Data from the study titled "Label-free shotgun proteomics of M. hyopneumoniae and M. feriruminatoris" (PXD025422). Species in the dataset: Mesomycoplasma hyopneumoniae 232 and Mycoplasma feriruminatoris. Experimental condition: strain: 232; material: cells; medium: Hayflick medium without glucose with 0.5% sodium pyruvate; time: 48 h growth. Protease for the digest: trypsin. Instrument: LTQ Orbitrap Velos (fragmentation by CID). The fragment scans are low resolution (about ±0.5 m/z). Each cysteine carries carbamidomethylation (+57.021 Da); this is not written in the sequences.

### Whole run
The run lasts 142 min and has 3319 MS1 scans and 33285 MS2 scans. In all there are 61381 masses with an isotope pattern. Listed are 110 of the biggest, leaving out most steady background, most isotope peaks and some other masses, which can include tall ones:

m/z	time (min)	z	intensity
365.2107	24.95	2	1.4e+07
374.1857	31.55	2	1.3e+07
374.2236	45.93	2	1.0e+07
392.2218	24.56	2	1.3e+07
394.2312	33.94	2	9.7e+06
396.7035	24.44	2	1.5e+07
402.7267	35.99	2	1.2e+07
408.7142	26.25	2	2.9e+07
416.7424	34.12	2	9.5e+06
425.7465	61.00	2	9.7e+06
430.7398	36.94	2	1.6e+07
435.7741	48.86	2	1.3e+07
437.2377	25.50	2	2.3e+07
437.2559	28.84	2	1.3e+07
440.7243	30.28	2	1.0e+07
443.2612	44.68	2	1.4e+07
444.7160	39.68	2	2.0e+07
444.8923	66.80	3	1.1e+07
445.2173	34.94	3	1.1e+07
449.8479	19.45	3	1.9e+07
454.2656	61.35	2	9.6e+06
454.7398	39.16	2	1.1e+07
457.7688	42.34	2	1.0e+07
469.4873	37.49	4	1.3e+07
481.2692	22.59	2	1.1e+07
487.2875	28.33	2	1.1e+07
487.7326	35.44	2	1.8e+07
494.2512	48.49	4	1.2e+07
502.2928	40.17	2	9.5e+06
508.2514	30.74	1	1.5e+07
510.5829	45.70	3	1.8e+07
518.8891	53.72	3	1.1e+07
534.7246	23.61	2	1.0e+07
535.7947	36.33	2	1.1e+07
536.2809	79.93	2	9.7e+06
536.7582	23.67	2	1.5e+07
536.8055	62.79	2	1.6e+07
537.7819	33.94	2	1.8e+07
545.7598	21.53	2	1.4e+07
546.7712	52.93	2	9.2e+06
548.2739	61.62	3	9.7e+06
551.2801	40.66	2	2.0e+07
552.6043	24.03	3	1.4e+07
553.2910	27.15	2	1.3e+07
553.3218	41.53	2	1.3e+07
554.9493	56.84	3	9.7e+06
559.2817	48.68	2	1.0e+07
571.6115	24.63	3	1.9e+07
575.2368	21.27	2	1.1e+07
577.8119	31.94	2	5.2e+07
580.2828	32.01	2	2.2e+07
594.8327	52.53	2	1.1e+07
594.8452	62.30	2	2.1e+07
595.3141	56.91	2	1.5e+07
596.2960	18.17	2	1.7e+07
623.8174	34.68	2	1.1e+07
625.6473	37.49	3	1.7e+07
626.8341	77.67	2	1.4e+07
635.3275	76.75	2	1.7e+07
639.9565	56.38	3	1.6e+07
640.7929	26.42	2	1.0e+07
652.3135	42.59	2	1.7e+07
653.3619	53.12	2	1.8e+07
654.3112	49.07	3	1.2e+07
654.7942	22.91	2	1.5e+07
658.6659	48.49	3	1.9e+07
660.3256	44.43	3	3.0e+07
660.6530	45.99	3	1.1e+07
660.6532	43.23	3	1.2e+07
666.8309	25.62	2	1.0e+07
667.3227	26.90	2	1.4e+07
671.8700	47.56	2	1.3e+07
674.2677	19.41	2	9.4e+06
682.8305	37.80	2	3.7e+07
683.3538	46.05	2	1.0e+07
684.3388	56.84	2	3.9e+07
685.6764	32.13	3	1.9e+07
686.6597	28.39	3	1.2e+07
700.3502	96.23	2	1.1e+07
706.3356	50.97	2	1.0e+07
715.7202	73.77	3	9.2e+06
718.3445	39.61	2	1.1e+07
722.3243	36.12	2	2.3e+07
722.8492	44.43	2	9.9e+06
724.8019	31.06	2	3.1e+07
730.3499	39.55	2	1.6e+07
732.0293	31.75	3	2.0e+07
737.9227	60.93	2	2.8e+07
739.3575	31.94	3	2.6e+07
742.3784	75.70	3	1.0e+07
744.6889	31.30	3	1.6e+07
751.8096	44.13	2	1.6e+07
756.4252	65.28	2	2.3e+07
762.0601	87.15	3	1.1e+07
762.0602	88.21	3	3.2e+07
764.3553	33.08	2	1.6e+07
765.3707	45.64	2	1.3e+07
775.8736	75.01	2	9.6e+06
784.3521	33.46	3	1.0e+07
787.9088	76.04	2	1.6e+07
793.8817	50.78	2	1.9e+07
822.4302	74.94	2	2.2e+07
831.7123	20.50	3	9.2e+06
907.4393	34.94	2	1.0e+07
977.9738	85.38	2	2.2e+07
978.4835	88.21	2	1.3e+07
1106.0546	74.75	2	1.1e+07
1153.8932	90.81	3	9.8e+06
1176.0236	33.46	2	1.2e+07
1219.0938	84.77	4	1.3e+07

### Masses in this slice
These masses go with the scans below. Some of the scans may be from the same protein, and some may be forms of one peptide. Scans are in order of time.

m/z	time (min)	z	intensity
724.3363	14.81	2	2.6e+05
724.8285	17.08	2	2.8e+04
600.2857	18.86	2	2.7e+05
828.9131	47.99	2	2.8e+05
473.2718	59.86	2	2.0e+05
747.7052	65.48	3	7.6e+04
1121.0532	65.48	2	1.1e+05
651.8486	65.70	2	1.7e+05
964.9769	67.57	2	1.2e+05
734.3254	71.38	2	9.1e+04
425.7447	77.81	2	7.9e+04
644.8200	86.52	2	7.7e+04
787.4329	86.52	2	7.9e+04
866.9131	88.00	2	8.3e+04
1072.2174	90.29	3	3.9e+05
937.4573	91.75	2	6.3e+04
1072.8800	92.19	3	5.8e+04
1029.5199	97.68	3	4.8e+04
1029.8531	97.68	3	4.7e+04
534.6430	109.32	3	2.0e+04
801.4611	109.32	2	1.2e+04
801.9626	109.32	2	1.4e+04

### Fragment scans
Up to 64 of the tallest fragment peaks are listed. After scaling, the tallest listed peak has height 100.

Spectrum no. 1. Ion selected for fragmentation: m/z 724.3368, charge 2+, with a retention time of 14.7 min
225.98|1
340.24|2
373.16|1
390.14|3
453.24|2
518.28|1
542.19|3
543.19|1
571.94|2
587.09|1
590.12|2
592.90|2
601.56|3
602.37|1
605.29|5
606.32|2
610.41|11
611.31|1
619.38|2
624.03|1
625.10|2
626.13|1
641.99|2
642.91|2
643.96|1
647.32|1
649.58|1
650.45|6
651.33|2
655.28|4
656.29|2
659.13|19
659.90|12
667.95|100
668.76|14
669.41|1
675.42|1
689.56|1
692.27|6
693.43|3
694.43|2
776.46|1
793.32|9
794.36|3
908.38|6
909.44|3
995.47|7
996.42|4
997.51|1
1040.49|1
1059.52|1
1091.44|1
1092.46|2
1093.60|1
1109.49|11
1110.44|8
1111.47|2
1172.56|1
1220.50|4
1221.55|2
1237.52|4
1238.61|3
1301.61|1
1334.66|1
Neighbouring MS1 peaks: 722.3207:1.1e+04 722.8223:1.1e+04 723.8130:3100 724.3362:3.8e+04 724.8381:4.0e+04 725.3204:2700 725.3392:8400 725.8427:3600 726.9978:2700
Peak identities: y3+ +NEK 390.14; y5+ +SQ 605.29; y6+ +S 692.27; y7+ +T 793.32; y8+ +D 908.38; y9+ +S 995.47; y10+ +N 1109.49; y11+ +Q 1237.52; y12++ +P 667.95; b6+ 655.28; y11-NH3+ 1220.50; y11-H2O++ 610.41; y12-H2O++ or y12-NH3++ 659.13; y5+ 13C 606.32; b6+ 13C 656.29; y6+ 13C 693.43; y7+ 13C 794.36; y8+ 13C 909.44; y9+ 13C 996.42; y10+ 13C 1110.44; y11-NH3+ 13C 1221.55; y11+ 13C 1238.61
Sequences that fit:
* IPQNSDTSSQNEK (prob. 0.99)
From: Uncharacterized protein (mhp279, Q601C3, Mesomycoplasma hyopneumoniae)

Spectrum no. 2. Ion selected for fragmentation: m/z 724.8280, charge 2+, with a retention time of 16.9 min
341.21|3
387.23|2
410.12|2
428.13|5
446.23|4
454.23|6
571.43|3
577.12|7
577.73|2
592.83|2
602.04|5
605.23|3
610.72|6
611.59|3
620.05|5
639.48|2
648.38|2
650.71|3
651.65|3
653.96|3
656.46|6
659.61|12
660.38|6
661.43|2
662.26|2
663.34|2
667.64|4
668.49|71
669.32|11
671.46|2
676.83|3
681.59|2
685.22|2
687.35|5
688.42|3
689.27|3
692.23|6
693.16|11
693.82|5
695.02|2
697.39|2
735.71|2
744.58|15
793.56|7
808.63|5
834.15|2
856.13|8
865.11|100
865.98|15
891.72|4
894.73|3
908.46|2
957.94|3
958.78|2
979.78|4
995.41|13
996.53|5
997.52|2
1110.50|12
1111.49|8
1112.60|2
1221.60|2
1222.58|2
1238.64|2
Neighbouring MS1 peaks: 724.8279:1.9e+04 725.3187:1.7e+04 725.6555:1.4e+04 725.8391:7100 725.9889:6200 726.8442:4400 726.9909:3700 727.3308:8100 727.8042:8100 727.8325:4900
Relative to scan 1, this peptide measures about 0.98 Da heavier. Recurring here: scan 1's y5+, y6+ and y9+.
Peak identities: y5+ 605.23; y6+ +S 692.23; y9+ +SDT 995.41; y10+ +N[Deamidated] 1110.50; y11+ +Q 1238.64; y12++ +P 668.49; b4+ 454.23; b6+ +SD 656.46; y12-H2O++ 659.61; y9+ 13C 996.53; y10+ 13C 1111.49
Sequences that fit:
* IPQN[Deamidated]SDTSSQNEK (prob. 0.98)
From: Uncharacterized protein (mhp279, Q601C3, Mesomycoplasma hyopneumoniae)

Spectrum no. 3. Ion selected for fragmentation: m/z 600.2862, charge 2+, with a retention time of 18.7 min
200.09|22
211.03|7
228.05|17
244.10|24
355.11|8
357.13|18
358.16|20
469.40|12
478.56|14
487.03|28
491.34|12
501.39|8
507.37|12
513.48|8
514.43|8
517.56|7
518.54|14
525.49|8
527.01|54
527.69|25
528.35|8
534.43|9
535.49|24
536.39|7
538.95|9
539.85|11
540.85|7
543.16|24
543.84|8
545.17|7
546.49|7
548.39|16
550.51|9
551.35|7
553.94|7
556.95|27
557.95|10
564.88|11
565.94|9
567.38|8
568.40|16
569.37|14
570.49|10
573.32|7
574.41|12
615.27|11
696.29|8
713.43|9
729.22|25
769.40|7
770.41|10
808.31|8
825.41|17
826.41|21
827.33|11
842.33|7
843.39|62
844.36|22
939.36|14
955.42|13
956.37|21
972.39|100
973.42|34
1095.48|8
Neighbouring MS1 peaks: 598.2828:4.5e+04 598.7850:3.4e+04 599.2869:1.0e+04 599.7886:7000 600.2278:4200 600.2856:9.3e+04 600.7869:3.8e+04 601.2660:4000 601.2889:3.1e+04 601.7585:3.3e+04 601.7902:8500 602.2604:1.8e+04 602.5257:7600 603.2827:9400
Peak identities: y2+ +PK 244.10; y3+ +N 358.16; y5+ +QE 615.27; y6+ +N 729.22; y7+ +N 843.39; y8+ +E 972.39; b2+ +NL 228.05; b3+ +E 357.13; b7+ 842.33; b8+ +N 956.37; b2-NH3+ 211.03; b6-NH3+ 696.29; b8-NH3+ 939.36; a2+ 200.09; y7+ 13C 844.36; y8+ 13C 973.42
Sequences that fit:
* NLENNQENPK (prob. 0.99)
From: Uncharacterized protein (mhp279, Q601C3, Mesomycoplasma hyopneumoniae)

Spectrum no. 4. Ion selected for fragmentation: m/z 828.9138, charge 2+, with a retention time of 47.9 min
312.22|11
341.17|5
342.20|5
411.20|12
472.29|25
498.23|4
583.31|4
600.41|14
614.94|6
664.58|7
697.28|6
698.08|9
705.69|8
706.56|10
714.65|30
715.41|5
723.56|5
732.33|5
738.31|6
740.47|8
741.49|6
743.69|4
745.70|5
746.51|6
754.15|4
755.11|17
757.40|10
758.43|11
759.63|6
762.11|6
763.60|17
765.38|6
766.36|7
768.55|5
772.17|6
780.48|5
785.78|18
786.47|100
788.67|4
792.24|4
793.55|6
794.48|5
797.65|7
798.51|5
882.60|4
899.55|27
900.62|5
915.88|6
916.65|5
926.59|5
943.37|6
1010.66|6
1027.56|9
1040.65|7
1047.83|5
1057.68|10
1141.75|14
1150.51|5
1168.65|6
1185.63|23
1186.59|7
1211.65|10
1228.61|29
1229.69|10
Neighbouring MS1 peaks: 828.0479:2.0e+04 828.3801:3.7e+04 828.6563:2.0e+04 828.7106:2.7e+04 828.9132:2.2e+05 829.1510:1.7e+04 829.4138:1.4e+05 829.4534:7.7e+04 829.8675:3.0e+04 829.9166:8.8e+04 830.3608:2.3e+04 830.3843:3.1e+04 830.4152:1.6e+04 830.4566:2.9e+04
Peak identities: y4+ 472.29; y5+ +K 600.41; y8+ +GQN 899.55; y9+ +Q 1027.56; y10+ +N 1141.75; y11+ +S 1228.61; y11++ 614.94; y12++ +V 664.58; b7+ 758.43; b9+ +GQ 943.37; b10+ +N 1057.68; b11+ +K 1185.63; b14++ +PEN 763.60; y5-NH3+ 583.31; y11-NH3+ 1211.65; b3-H2O+ 312.22; b4-H2O+ 411.20; b5-H2O+ 498.23; b7-H2O+ 740.47; b11-NH3+ 1168.65; y8+ 13C 900.62; b11+ 13C 1186.59; y11+ 13C 1229.69
Sequences that fit:
* DITVSNQGQNKPENL (prob. 0.99)
From: Uncharacterized protein (mhp279, Q601C3, Mesomycoplasma hyopneumoniae)

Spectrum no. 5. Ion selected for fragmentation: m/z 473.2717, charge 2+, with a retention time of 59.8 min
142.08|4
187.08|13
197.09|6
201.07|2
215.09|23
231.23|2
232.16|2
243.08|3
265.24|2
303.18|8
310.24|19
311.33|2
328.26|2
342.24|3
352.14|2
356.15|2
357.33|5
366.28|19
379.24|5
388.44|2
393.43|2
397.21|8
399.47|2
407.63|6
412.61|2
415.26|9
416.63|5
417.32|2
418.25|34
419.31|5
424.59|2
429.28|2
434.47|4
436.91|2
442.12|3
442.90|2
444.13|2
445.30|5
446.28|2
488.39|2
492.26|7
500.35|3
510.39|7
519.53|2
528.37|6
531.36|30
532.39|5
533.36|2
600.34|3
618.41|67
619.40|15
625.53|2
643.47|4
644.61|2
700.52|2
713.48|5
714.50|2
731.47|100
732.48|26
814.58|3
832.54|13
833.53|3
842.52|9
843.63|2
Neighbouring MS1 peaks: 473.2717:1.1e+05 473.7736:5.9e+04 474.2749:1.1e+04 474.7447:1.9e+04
Peak identities: y3+ +QDR 418.25; y4+ +I 531.36; y5+ +S 618.41; y6+ +I 731.47; y6++ 366.28; y7+ +T 832.54; b2+ +IT 215.09; b4+ +IS 415.26; b5+ +I 528.37; y5-H2O+ 600.34; y6-H2O+ 713.48; y7-H2O+ 814.58; b2-H2O+ 197.09; b3-H2O+ 310.24; b4-H2O+ 397.21; b5-H2O+ 510.39; a2+ 187.08; a5+ 500.35; y3+ 13C 419.31; y4+ 13C 532.39; y5+ 13C 619.40; y6+ 13C 732.48; y7+ 13C 833.53
Sequences that fit:
* ITISIQDR (prob. 0.90)
From: Uncharacterized protein (mhp279, Q601C3, Mesomycoplasma hyopneumoniae)

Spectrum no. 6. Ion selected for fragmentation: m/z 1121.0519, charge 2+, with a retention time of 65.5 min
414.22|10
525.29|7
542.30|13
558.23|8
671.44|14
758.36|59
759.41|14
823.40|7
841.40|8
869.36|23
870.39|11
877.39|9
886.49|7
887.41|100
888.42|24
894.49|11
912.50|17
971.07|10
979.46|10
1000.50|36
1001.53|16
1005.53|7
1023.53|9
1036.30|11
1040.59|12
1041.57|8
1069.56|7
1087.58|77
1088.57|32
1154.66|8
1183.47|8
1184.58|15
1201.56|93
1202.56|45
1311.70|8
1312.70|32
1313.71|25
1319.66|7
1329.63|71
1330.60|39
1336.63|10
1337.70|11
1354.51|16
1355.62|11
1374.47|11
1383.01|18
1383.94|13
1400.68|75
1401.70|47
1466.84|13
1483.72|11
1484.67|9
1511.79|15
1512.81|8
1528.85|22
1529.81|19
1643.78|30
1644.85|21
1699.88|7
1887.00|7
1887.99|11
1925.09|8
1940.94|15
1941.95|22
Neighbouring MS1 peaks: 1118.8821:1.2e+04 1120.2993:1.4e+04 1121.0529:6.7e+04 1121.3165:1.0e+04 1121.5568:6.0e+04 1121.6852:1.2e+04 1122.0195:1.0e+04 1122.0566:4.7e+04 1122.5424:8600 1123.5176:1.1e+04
Peak identities: y4+ 414.22; y5+ +Q 542.30; y6+ +E 671.44; y7+ +S 758.36; y8+ +E 887.41; y9+ +I 1000.50; y10+ +S 1087.58; y11+ +N 1201.56; y12+ +Q 1329.63; y13+ +A 1400.68; y14+ +Q 1528.85; y15+ +D 1643.78; y16++ +Q 886.49; y17+ +D 1887.00; y18++ +A 979.46; y19++ +I 1036.30; b8+ 841.40; b9+ +A 912.50; b10+ +Q 1040.59; b11+ +N 1154.66; b13+ +SI 1354.51; b14+ +E 1483.72; b16+ +SE 1699.88; b18+ +QL 1940.94; y5-NH3+ 525.29; y8-H2O+ 869.36; y10-H2O+ 1069.56; y11-H2O+ 1183.47; y11-NH3+ 1184.58; y12-H2O+ 1311.70; y14-NH3+ 1511.79; y16-H2O++ 877.39; b8-H2O+ 823.40; b9-H2O+ 894.49; b10-NH3+ 1023.53; b13-H2O+ 1336.63; b13-NH3+ 1337.70; y7+ 13C 759.41; y8+ 13C 888.42; y9+ 13C 1001.53; b10+ 13C 1041.57; y10+ 13C 1088.57; y11+ 13C 1202.56; y12+ 13C 1330.60; b13+ 13C 1355.62; y13+ 13C 1401.70; b14+ 13C 1484.67; y14-NH3+ 13C 1512.81; y14+ 13C 1529.81; y15+ 13C 1644.85
Sequences that fit:
* GLIADQDQAQNSIESEQLGPK (prob. 0.99)
From: Uncharacterized protein (mhp279, Q601C3, Mesomycoplasma hyopneumoniae)

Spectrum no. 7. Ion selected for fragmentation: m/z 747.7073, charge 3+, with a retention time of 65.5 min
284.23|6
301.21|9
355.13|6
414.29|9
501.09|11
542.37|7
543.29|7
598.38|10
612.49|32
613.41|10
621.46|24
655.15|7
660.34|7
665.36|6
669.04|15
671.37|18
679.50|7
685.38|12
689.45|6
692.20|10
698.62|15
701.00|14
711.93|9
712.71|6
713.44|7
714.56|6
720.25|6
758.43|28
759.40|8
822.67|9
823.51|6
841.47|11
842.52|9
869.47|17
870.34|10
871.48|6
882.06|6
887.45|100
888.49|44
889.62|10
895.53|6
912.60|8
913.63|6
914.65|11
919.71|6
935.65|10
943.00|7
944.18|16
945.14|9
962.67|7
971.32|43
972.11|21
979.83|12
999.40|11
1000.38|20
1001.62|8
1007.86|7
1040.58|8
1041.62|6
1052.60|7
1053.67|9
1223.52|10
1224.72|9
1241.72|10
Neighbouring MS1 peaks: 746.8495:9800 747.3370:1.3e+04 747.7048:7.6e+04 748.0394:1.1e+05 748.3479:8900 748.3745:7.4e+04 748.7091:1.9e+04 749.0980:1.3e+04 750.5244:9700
Same neutral mass as scan 6, at another charge and at about the same time. The peaks in common include scan 6's b9+, b10+, y4+, y5+, y6+, y7+, y8+ and y18++.
Peak identities: y3+ +GPK 301.21; y4+ +L 414.29; y5+ +Q 542.37; y6+ +E 671.37; y7+ +S 758.43; y8+ +E 887.45; y12++ 665.36; y13++ +A 701.00; y15++ +DQ 822.67; y17++ +DQ 944.18; y18++ +A 979.83; b3+ +GLI 284.23; b4+ +A 355.13; b6+ +DQ 598.38; b7+ +D 713.44; b9+ +QA 912.60; b10+ +Q 1040.58; b12+ +NS 1241.72; b12++ 621.46; b17++ 914.65; b18++ +L 971.32; b19++ +G 999.40; y8-H2O+ 869.47; b12-H2O++ 612.49; b13-H2O++ 669.04; a7+ 685.38; b8+ or b16-H2O++ 841.47; y7+ 13C 759.40; y8-H2O+ 13C 870.34; y8+ 13C 888.49; b10+ 13C 1041.62
Sequences that fit:
* GLIADQDQAQNSIESEQLGPK (prob. 0.99)
From: Uncharacterized protein (mhp279, Q601C3, Mesomycoplasma hyopneumoniae)

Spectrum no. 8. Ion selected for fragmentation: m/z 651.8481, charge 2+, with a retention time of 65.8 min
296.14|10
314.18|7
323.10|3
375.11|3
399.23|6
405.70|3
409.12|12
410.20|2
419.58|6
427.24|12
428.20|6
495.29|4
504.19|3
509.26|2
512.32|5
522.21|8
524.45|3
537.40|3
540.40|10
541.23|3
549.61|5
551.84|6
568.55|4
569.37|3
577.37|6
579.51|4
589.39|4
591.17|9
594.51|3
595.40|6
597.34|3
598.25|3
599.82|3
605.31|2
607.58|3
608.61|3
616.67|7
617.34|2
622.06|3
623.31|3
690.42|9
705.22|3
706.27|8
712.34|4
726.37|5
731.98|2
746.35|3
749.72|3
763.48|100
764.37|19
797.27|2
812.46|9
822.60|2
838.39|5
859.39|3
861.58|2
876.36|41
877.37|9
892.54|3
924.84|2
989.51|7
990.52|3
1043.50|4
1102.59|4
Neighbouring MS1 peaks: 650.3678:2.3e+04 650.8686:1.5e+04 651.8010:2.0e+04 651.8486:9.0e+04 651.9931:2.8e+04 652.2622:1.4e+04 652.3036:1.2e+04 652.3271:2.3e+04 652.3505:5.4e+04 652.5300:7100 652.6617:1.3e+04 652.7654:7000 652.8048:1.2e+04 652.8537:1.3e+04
Peak identities: y3+ +NNK 375.11; y4+ +E 504.19; y5+ +S 591.17; y6+ +D 706.27; y7+ +G 763.48; y8+ +L 876.36; y9+ +I 989.51; y10+ +L 1102.59; b3+ +LSL 314.18; b4+ +I 427.24; b5+ +L 540.40; b6+ +G 597.34; b7+ +D 712.34; y7-NH3+ 746.35; y8-NH3+ 859.39; b3-H2O+ 296.14; b4-H2O+ 409.12; b5-H2O+ 522.21; a4+ 399.23; a5+ 512.32; b4-H2O+ 13C 410.20; b5+ 13C 541.23; y7+ 13C 764.37; y8+ 13C 877.37; y9+ 13C 990.52
Sequences that fit:
* LSLILGDSENNK (prob. 0.99)
From: Uncharacterized protein (mhp279, Q601C3, Mesomycoplasma hyopneumoniae)

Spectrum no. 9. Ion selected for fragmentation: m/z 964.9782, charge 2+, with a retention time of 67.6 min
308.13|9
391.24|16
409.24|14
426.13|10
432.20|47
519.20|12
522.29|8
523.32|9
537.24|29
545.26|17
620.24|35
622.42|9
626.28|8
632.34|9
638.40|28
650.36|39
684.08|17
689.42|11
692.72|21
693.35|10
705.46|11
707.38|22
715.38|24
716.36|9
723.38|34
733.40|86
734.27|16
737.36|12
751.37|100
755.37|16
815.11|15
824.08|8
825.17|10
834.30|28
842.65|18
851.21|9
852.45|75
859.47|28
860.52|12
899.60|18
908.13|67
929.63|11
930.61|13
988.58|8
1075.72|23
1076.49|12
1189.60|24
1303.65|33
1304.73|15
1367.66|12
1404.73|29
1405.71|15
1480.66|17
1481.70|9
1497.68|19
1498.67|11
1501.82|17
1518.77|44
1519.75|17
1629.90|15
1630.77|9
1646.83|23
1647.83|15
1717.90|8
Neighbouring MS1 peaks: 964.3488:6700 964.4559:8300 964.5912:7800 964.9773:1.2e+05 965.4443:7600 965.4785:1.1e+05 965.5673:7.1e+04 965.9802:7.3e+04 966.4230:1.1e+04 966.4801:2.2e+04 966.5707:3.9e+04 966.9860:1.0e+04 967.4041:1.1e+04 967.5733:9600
Peak identities: y3+ +WVK 432.20; y4+ +I 545.26; y7+ +SNL 859.47; y8+ +E 988.58; y10+ +NS 1189.60; y11+ +N 1303.65; y12+ +T 1404.73; y13+ +N 1518.77; y14+ +Q 1646.83; y14++ 824.08; y15+ +A 1717.90; y16++ +P 908.13; b6+ 626.28; b14+ 1497.68; y6-NH3+ 755.37; b7-NH3+ 723.38; b13-NH3+ 1367.66; b14-NH3+ 1480.66; y7+ 13C 860.52; y11+ 13C 1304.73; y12+ 13C 1405.71; b14-NH3+ 13C 1481.70; b14+ 13C 1498.67; y13+ 13C 1519.75; y14+ 13C 1647.83
Sequences that fit:
* NPAQNTNNSESNLIWVK (prob. 0.99)
From: Uncharacterized protein (mhp279, Q601C3, Mesomycoplasma hyopneumoniae)

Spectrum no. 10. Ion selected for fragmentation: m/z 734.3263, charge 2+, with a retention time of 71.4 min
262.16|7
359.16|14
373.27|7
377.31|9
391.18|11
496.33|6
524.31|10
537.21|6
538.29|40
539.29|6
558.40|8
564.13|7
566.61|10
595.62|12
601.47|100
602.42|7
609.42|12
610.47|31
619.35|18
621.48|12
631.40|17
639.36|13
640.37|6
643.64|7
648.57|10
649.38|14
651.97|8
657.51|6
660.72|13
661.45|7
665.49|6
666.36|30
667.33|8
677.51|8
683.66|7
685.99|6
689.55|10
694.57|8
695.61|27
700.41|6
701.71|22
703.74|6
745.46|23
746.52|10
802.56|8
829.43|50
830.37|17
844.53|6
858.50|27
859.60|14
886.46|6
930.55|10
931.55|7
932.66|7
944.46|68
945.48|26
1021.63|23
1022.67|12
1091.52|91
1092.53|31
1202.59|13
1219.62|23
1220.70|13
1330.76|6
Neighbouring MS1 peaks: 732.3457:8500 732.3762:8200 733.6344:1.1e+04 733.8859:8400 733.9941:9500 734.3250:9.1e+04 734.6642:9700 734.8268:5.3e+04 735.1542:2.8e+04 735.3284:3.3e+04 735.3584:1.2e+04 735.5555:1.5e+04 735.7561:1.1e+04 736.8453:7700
Peak identities: y2+ +DK 262.16; y3+ +E 391.18; y4+ +F 538.29; y5+ +Q 666.36; y6+ +Y 829.43; y7+ +D 944.46; y8+ +F 1091.52; y9+ +Q 1219.62; y9++ 610.47; b3+ +FTQ 377.31; b4+ +F 524.31; b5+ +D 639.36; b7+ +YQ 930.55; y3-H2O+ 373.27; y5-NH3+ 649.38; y9-NH3+ 1202.59; y9-H2O++ 601.47; y10-H2O++ 651.97; b3-H2O+ 359.16; a4+ 496.33; y4+ 13C 539.29; b5+ 13C 640.37; y5+ 13C 667.33; y6+ 13C 830.37; b7+ 13C 931.55; y7+ 13C 945.48; y8+ 13C 1092.53; y9+ 13C 1220.70
Sequences that fit:
* FTQFDYQFEDK (prob. 0.99)
From: Uncharacterized protein (mhp279, Q601C3, Mesomycoplasma hyopneumoniae)

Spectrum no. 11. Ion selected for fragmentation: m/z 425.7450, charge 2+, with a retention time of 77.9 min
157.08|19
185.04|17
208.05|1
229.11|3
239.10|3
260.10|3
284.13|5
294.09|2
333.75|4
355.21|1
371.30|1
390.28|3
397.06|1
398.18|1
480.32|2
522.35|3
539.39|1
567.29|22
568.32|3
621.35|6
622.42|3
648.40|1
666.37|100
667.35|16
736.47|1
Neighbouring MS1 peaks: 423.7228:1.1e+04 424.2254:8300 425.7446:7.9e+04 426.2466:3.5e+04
Peak identities: y3+ +WFK 480.32; y4+ +S 567.29; y5+ +V 666.37; y5++ 333.75; y6++ +I 390.28; b2+ +AI 185.04; b4+ +VS 371.30; a2+ 157.08; y4+ 13C 568.32; y5+ 13C 667.35
Sequences that fit:
* AIVSWFK (prob. 0.99)
From: Uncharacterized protein (mhp279, Q601C3, Mesomycoplasma hyopneumoniae)

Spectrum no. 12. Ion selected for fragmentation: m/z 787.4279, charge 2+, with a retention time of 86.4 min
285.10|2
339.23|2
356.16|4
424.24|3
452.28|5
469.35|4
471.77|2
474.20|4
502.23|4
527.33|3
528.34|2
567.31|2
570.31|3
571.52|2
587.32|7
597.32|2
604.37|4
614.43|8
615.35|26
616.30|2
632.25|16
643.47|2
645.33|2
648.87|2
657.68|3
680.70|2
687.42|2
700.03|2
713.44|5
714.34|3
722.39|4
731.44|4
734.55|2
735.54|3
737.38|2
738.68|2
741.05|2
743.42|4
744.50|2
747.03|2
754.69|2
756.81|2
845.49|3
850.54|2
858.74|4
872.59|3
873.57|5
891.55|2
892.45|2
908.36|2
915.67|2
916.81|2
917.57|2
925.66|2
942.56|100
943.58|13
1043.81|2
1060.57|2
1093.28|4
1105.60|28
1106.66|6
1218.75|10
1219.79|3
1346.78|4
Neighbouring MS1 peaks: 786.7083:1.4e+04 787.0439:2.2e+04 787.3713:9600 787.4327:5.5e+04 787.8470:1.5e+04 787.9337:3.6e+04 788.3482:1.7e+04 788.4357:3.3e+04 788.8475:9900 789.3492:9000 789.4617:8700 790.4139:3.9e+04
Peak identities: y8+ 845.49; y9+ +P 942.56; y10+ +Y 1105.60; y11+ +L 1218.75; y13+ +GA 1346.78; b4+ 356.16; b5+ +L 469.35; b6+ +Y 632.25; b4-NH3+ 339.23; b5-NH3+ 452.28; b6-H2O+ 614.43; b6-NH3+ 615.35; a6+ 604.37; b6-NH3+ 13C 616.30; y9+ 13C 943.58; y10+ 13C 1106.66; y11+ 13C 1219.79
Sequences that fit:
* NLGALYPSLNDVGLK (prob. 0.90)
From: Uncharacterized protein (mhp279, Q601C3, Mesomycoplasma hyopneumoniae)

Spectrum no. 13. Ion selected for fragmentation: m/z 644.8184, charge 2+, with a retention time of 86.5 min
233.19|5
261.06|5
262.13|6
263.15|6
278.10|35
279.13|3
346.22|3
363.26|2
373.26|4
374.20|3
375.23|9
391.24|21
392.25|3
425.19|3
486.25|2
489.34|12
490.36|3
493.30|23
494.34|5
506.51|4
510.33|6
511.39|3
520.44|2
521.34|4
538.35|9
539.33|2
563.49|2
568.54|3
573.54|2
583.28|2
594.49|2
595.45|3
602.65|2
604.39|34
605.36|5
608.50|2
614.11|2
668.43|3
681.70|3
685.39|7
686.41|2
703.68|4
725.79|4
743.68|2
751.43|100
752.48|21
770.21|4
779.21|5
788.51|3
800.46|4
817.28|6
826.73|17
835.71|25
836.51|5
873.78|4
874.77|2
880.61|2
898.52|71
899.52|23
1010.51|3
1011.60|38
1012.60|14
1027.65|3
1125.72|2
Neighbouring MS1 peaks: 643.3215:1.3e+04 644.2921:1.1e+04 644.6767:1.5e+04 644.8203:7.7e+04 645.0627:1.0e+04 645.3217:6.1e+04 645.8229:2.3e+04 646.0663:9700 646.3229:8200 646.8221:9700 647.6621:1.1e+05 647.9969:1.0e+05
Peak identities: y2+ +SR 262.13; y3+ +I 375.23; y4+ +N 489.34; y5+ +D 604.39; y6+ +F 751.43; y7+ +F 898.52; y8+ +L 1011.60; y9+ +N 1125.72; b2+ +YN 278.10; b3+ +L 391.24; b4+ +F 538.35; b5+ +F 685.39; b6+ +D 800.46; b8+ +NI 1027.65; b2-NH3+ 261.06; b3-H2O+ 373.26; b4-H2O+ 520.44; b4-NH3+ 521.34; b5-NH3+ 668.43; b8-NH3+ 1010.51; a3+ 363.26; a4+ 510.33; b3+ 13C 392.25; y4+ 13C 490.36; b4+ 13C 539.33; y5+ 13C 605.36; b5+ 13C 686.41; y6+ 13C 752.48; y7+ 13C 899.52; y8+ 13C 1012.60
Sequences that fit:
* YNLFFDNISR (prob. 0.99)
From: Uncharacterized protein (mhp279, Q601C3, Mesomycoplasma hyopneumoniae)

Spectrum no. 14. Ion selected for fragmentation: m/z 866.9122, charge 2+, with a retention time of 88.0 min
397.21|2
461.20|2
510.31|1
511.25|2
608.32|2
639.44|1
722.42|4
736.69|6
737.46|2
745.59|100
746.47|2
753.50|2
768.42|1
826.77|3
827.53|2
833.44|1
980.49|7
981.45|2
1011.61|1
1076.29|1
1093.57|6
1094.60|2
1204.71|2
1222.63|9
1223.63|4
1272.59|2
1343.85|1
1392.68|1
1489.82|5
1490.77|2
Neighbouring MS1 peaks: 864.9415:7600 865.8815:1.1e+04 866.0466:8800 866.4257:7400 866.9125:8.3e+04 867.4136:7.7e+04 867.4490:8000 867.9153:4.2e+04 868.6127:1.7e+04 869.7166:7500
Peak identities: y3+ +WQK 461.20; y4+ +F 608.32; y5+ +N 722.42; y7+ +EE 980.49; y8+ +L 1093.57; y9+ +E 1222.63; y12+ +PGI 1489.82; y12++ 745.59; b5+ 511.25; b7+ +EL 753.50; b11+ 1272.59; y7+ 13C 981.45; y8+ 13C 1094.60; y9+ 13C 1223.63; y12+ 13C 1490.77
Sequences that fit:
* DQPGIELEENFWQK (prob. 0.99)
From: Uncharacterized protein (mhp279, Q601C3, Mesomycoplasma hyopneumoniae)

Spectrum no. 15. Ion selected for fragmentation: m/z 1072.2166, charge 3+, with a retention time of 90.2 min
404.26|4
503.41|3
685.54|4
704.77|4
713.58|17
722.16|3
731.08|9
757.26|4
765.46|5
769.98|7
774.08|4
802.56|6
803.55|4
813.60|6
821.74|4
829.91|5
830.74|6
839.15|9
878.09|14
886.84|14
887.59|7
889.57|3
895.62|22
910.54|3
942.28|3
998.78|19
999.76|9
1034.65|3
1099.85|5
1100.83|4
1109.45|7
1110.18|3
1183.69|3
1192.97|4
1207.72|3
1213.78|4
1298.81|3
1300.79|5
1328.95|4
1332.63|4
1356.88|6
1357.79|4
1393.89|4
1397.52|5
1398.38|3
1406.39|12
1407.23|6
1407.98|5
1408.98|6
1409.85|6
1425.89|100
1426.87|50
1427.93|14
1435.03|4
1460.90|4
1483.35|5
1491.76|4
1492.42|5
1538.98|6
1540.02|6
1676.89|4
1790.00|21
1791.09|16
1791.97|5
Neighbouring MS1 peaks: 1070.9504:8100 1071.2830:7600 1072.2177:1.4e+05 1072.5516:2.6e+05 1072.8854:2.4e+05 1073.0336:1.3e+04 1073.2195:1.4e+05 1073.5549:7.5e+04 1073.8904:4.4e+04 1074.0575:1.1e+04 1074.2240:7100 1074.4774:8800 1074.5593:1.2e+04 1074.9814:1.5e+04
Peak identities: y4+ 404.26; y5+ +V 503.41; y7+ +WL 802.56; y9+ +PV 998.78; y10+ +T 1099.85; y11+ +N 1213.78; y12+ +D 1328.95; y13+ +P 1425.89; y13++ 713.58; y14+ +I 1538.98; y14++ 769.98; y16++ +SE 878.09; b6+ 685.54; b7+ +Q 813.60; b10+ +NQQ 1183.69; b12+ +NY 1460.90; b12++ 731.08; b14+ +SE 1676.89; b14++ 839.15; b15+ +I 1790.00; b15++ 895.62; b23++ 1356.88; b24++ +V 1406.39; b25++ +G 1435.03; b8-NH3+ 910.54; b15-H2O++ 886.84; y7+ 13C 803.55; y9+ 13C 999.76; y10+ 13C 1100.83; y13+ 13C 1426.87; y14+ 13C 1540.02; b15+ 13C 1791.09
Sequences that fit:
* KSEINLQNQQNYSEIPDNTPVWLVGISK (prob. 0.99)
From: Uncharacterized protein (mhp279, Q601C3, Mesomycoplasma hyopneumoniae)

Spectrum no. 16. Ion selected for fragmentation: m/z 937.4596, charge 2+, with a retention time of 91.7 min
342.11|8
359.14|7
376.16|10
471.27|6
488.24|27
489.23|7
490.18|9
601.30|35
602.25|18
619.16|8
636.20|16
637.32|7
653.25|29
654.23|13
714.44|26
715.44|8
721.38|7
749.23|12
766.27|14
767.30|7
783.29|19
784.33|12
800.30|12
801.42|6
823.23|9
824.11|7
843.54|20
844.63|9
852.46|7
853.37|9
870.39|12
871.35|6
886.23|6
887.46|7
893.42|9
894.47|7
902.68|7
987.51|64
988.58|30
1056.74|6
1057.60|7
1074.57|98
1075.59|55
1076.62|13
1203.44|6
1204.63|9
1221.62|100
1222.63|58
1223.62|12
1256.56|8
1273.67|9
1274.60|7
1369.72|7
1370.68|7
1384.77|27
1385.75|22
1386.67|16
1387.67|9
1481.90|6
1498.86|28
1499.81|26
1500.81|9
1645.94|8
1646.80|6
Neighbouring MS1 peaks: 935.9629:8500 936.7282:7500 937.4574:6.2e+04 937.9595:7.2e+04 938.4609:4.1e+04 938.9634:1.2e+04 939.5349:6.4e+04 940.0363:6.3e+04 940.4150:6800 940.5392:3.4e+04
Peak identities: y4+ 488.24; y5+ +I 601.30; y6+ +I 714.44; y7+ +E 843.54; y9+ +GS 987.51; y10+ +S 1074.57; y11+ +F 1221.62; y12+ +Y 1384.77; y13+ +N 1498.86; y14+ +F 1645.94; b3+ +NNF 376.16; b4+ +N 490.18; b5+ +Y 653.25; b6+ +F 800.30; b7+ +S 887.46; b11+ 1273.67; y4-NH3+ 471.27; y10-NH3+ 1057.60; y11-NH3+ 1204.63; b3-NH3+ 359.14; b5-NH3+ 636.20; b6-NH3+ 783.29; b7-NH3+ 870.39; b11-NH3+ 1256.56; b12-NH3+ 1369.72; y4+ 13C 489.23; y5+ 13C 602.25; b5-NH3+ 13C 637.32; b5+ 13C 654.23; y6+ 13C 715.44; b6-NH3+ 13C 784.33; b6+ 13C 801.42; y7+ 13C 844.63; b7-NH3+ 13C 871.35; y9+ 13C 988.58; y10+ 13C 1075.59; y11+ 13C 1222.63; b11+ 13C 1274.60; b12-NH3+ 13C 1370.68; y12+ 13C 1385.75; y13+ 13C 1499.81; y14+ 13C 1646.80
Sequences that fit:
* NNFNYFSGSEIINNLK (prob. 0.99)
From: Uncharacterized protein (mhp279, Q601C3, Mesomycoplasma hyopneumoniae)

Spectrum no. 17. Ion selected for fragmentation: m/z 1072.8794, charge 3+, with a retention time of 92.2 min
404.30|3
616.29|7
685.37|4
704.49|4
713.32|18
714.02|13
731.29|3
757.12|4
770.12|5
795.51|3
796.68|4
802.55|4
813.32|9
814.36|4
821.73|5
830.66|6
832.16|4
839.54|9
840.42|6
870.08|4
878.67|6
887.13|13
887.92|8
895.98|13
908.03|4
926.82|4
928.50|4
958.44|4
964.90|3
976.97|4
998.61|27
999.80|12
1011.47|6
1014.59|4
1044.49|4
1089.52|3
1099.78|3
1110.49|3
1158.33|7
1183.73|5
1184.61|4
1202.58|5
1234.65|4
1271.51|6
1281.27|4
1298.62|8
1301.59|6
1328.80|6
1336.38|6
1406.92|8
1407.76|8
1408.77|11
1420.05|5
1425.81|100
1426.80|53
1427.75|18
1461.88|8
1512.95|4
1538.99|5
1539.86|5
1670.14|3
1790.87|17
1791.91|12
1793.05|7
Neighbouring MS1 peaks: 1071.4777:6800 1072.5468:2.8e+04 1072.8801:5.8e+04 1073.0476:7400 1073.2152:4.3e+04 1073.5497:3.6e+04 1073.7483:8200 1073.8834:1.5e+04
Peak identities: y4+ 404.30; y6+ +LV 616.29; y7+ +W 802.55; y9+ +PV 998.61; y10+ +T 1099.78; y12+ +DN 1328.80; y13+ +P 1425.81; y13++ 713.32; y14+ +I 1538.99; y14++ 770.12; b6+ 685.37; b7+ +Q 813.32; b8+ +N[Deamidated] 928.50; b10+ +QQ 1184.61; b11+ +N 1298.62; b14++ +YSE 839.54; b15+ +I 1790.87; b15++ 895.98; b24++ 1406.92; y13-H2O+ 1407.76; y13-NH3+ 1408.77; b7-H2O+ 795.51; b15-H2O++ 887.13; b7+ 13C 814.36; y9+ 13C 999.80; y13+ 13C 1426.80; y14+ 13C 1539.86; b15+ 13C 1791.91
Sequences that fit:
* KSEINLQN[Deamidated]QQNYSEIPDNTPVWLVGISK as its M+1 isotope (prob. 0.80)
* KSEINLQN[Deamidated]QQNYSEIPDN[Deamidated]TPVWLVGISK (prob. 0.05)
Deamidation and a 13C precursor both add about 1 Da.
From: Uncharacterized protein (mhp279, Q601C3, Mesomycoplasma hyopneumoniae)

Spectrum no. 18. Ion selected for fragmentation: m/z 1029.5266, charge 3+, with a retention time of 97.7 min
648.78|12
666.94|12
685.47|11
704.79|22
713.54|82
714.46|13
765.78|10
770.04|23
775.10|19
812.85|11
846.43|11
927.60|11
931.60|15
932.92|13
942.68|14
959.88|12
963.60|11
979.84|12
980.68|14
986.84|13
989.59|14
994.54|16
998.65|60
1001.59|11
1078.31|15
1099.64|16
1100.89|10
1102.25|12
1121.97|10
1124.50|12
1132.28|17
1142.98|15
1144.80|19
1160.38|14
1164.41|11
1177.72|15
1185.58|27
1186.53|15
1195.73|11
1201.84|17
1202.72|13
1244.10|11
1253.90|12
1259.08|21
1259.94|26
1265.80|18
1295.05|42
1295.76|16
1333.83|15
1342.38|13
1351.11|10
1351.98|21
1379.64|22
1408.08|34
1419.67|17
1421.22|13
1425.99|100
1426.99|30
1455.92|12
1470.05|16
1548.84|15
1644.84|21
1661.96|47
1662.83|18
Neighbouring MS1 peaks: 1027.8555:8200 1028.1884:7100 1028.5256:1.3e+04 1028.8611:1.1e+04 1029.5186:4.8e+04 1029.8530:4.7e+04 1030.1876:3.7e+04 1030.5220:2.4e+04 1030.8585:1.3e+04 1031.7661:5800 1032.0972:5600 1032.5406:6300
Relative to scan 15, this peptide measures about 128.07 Da lighter. Shared peaks include that scan's y9+, y10+, y13+, y13++ and y14++. Shifted by that mass, divided by the ion's charge: that scan's b7+ to 685.47 (b6+ here), b14+ to 1548.84 (b13+ here), b14++ to 775.10 (b13++ here), b15+ to 1661.96 (b14+ here), b24++ to 1342.38 (b23++ here).
Peak identities: y9+ 998.65; y10+ +T 1099.64; y13+ +PDN 1425.99; y13++ 713.54; y14++ +I 770.04; y17++ +YSE 959.88; y20++ +QQN 1144.80; y21++ +N 1201.84; y22++ +Q 1265.80; y24++ +NL 1379.64; b6+ 685.47; b8+ +NQ 927.60; b12+ 1419.67; b13+ +E 1548.84; b13++ 775.10; b14+ +I 1661.96; b17++ +PDN 994.54; b20++ +TPV 1142.98; b23++ +WLV 1342.38; y9-H2O+ 980.68; y11-H2O+ 1195.73; y13+ 13C 1426.99; b14+ 13C 1662.83
Sequences that fit:
* SEINLQNQQNYSEIPDNTPVWLVGISK (prob. 0.90)
From: Uncharacterized protein (mhp279, Q601C3, Mesomycoplasma hyopneumoniae)

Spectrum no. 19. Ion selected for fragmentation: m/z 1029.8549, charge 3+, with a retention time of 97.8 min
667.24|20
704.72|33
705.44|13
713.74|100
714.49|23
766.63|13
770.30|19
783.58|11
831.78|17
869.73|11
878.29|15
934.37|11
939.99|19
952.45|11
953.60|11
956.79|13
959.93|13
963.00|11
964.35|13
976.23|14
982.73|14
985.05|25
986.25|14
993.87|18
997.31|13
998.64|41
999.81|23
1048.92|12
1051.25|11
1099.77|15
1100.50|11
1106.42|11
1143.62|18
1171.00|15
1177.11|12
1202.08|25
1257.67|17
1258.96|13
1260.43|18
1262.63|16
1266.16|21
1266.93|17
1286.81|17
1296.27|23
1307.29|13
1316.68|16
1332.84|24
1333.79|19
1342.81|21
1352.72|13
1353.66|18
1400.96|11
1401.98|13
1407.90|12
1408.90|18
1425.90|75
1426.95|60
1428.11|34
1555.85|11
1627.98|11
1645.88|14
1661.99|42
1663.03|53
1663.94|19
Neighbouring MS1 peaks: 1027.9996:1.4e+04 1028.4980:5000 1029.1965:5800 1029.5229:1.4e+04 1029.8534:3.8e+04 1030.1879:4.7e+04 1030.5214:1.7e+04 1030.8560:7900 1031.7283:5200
Peak identities: y9+ 998.64; y10+ +T 1099.77; y13++ +PDD 713.74; y22++ 1266.16; b11+ 1332.84; b14+ +SEI 1661.99; b14++ 831.78; b20++ 1143.62; b23++ +WLV 1342.81; y9+ 13C 999.81; b11+ 13C 1333.79; b14+ 13C 1663.03
Sequences that fit:
* SEINLQNQQNYSEIPDDTPVWLVGISK (prob. 0.60)
* SEINLQN[Deamidated]QQNYSEIPDNTPVWLVGISK (prob. 0.10)
* SEINLQNQQN[Deamidated]YSEIPDNTPVWLVGISK (prob. 0.05)

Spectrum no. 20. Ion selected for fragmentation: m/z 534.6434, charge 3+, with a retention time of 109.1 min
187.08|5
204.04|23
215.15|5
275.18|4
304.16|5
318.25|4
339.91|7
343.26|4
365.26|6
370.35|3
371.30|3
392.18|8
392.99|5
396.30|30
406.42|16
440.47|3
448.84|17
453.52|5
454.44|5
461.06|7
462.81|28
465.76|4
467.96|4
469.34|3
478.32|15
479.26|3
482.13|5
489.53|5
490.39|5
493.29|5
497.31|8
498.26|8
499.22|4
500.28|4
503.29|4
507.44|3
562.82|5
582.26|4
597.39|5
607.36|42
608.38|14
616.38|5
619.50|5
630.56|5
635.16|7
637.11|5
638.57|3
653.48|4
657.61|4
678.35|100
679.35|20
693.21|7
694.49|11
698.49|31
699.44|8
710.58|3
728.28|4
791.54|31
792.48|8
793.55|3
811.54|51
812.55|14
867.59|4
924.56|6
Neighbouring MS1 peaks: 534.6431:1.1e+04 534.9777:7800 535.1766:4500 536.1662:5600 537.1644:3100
Peak identities: y3+ +FAK 365.26; y4+ +I 478.32; y5+ +E 607.36; y6+ +A 678.35; y7+ +L 791.54; y7++ 396.30; y11++ 630.56; y12++ +K 694.49; b2+ +TL 215.15; b3+ +K 343.26; b4+ +P 440.47; b6+ +EE 698.49; b7+ +I 811.54; b7++ 406.42; b8+ +L 924.56; b8++ 462.81; b10++ +AE 562.82; b11++ +I 619.50; y4+ 13C 479.26; y5+ 13C 608.38; y6+ 13C 679.35; b6+ 13C 699.44; y7+ 13C 792.48; b7+ 13C 812.55
Sequences that fit:
* TLKPEEILAEIFAK (prob. 0.99)
From: Uncharacterized protein (mhp279, Q601C3, Mesomycoplasma hyopneumoniae)

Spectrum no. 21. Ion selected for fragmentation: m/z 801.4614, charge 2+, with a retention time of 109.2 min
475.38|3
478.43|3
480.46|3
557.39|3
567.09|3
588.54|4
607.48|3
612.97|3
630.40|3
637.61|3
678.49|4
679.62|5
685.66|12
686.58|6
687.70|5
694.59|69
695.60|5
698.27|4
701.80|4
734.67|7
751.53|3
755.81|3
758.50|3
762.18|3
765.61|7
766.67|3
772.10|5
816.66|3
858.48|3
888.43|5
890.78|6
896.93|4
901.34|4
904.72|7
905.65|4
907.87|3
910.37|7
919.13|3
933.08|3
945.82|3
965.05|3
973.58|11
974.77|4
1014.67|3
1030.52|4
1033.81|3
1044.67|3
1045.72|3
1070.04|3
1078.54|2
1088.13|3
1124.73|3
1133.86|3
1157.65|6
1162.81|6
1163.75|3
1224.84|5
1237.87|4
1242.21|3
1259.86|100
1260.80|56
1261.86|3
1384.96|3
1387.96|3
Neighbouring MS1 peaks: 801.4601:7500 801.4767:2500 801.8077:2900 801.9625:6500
The same neutral mass as scan 20, in a different charge state and at about the same time. Shared peaks include that scan's y4+, y5+, y6+ and y12++.
Peak identities: y4+ 478.43; y5+ +E 607.48; y6+ +A 678.49; y8+ +IL 904.72; y9+ +E 1033.81; y10+ +E 1162.81; y11+ +P 1259.86; y12+ +K 1387.96; y12++ 694.59; b10+ 1124.73; b11+ +I 1237.87; b12+ +F 1384.96; y12-H2O++ 685.66; y8+ 13C 905.65; y10+ 13C 1163.75; y11+ 13C 1260.80
Sequences that fit:
* TLKPEEILAEIFAK (prob. 0.99)
From: Uncharacterized protein (mhp279, Q601C3, Mesomycoplasma hyopneumoniae)

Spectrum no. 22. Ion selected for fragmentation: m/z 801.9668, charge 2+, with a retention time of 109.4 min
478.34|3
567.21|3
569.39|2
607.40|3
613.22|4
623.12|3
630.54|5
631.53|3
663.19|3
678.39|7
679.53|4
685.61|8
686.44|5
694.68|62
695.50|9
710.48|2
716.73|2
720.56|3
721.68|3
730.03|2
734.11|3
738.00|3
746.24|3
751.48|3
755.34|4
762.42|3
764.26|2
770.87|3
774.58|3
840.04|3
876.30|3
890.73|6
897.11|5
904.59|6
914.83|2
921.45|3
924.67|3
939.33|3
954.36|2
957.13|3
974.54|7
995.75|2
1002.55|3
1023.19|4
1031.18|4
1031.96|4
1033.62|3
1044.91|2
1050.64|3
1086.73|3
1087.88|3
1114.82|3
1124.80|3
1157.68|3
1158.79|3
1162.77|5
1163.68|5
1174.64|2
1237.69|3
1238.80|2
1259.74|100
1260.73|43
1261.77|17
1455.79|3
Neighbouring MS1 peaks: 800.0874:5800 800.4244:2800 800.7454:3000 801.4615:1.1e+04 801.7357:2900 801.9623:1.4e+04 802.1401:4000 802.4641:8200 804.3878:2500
Peak identities: y4+ 478.34; y5+ +E 607.40; y6+ +A 678.39; y8+ +IL 904.59; y9+ +E 1033.62; y10+ +E 1162.77; y11+ +P 1259.74; y12++ +K 694.68; b5+ 569.39; b8+ +EIL 924.67; b9+ +A 995.75; b10+ +E 1124.80; b11+ +I 1237.69; b13+ +FA 1455.79; y7-NH3+ 774.58; y12-H2O++ 685.61; y6+ 13C 679.53; b11+ 13C 1238.80; y11+ 13C 1260.73
Sequences that fit:
* TLKPEEILAEIFAK as its M+1 isotope (prob. 0.99)
From: Uncharacterized protein (mhp279, Q601C3, Mesomycoplasma hyopneumoniae)

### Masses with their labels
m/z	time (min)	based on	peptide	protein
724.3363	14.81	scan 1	IPQNSDTSSQNEK	mhp279
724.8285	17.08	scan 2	IPQN[Deamidated]SDTSSQNEK	mhp279
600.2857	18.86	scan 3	NLENNQENPK	mhp279
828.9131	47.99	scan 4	DITVSNQGQNKPENL	mhp279
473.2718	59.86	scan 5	ITISIQDR	mhp279
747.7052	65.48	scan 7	GLIADQDQAQNSIESEQLGPK	mhp279
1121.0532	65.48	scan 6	GLIADQDQAQNSIESEQLGPK	mhp279
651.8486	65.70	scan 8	LSLILGDSENNK	mhp279
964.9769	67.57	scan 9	NPAQNTNNSESNLIWVK	mhp279
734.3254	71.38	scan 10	FTQFDYQFEDK	mhp279
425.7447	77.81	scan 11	AIVSWFK	mhp279
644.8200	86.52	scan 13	YNLFFDNISR	mhp279
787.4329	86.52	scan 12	NLGALYPSLNDVGLK	mhp279
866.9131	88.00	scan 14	DQPGIELEENFWQK	mhp279
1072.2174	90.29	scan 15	KSEINLQNQQNYSEIPDNTPVWLVGISK	mhp279
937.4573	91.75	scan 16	NNFNYFSGSEIINNLK	mhp279
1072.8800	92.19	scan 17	KSEINLQN[Deamidated]QQNYSEIPDNTPVWLVGISK as its M+1 isotope (uncertain)	mhp279
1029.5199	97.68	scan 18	SEINLQNQQNYSEIPDNTPVWLVGISK	mhp279
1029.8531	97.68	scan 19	SEINLQNQQNYSEIPDDTPVWLVGISK (uncertain)	-
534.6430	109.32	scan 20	TLKPEEILAEIFAK	mhp279
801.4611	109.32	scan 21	TLKPEEILAEIFAK	mhp279
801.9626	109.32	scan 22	TLKPEEILAEIFAK as its M+1 isotope	mhp279

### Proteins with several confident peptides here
- Scans 1, 2, 3, 4, 5, 6, 7, 8, 9, 10, 11, 12, 13, 14, 15, 16, 17, 18, 20, 21 and 22: 16 peptides of Uncharacterized protein (mhp279, Q601C3, Mesomycoplasma hyopneumoniae). These scans cover residues 395-440, 512-527, 565-571, 589-602, 619-628, 632-639, 725-739, 790-806, 811-838, 904-942 and 954-964 of its 976 residues.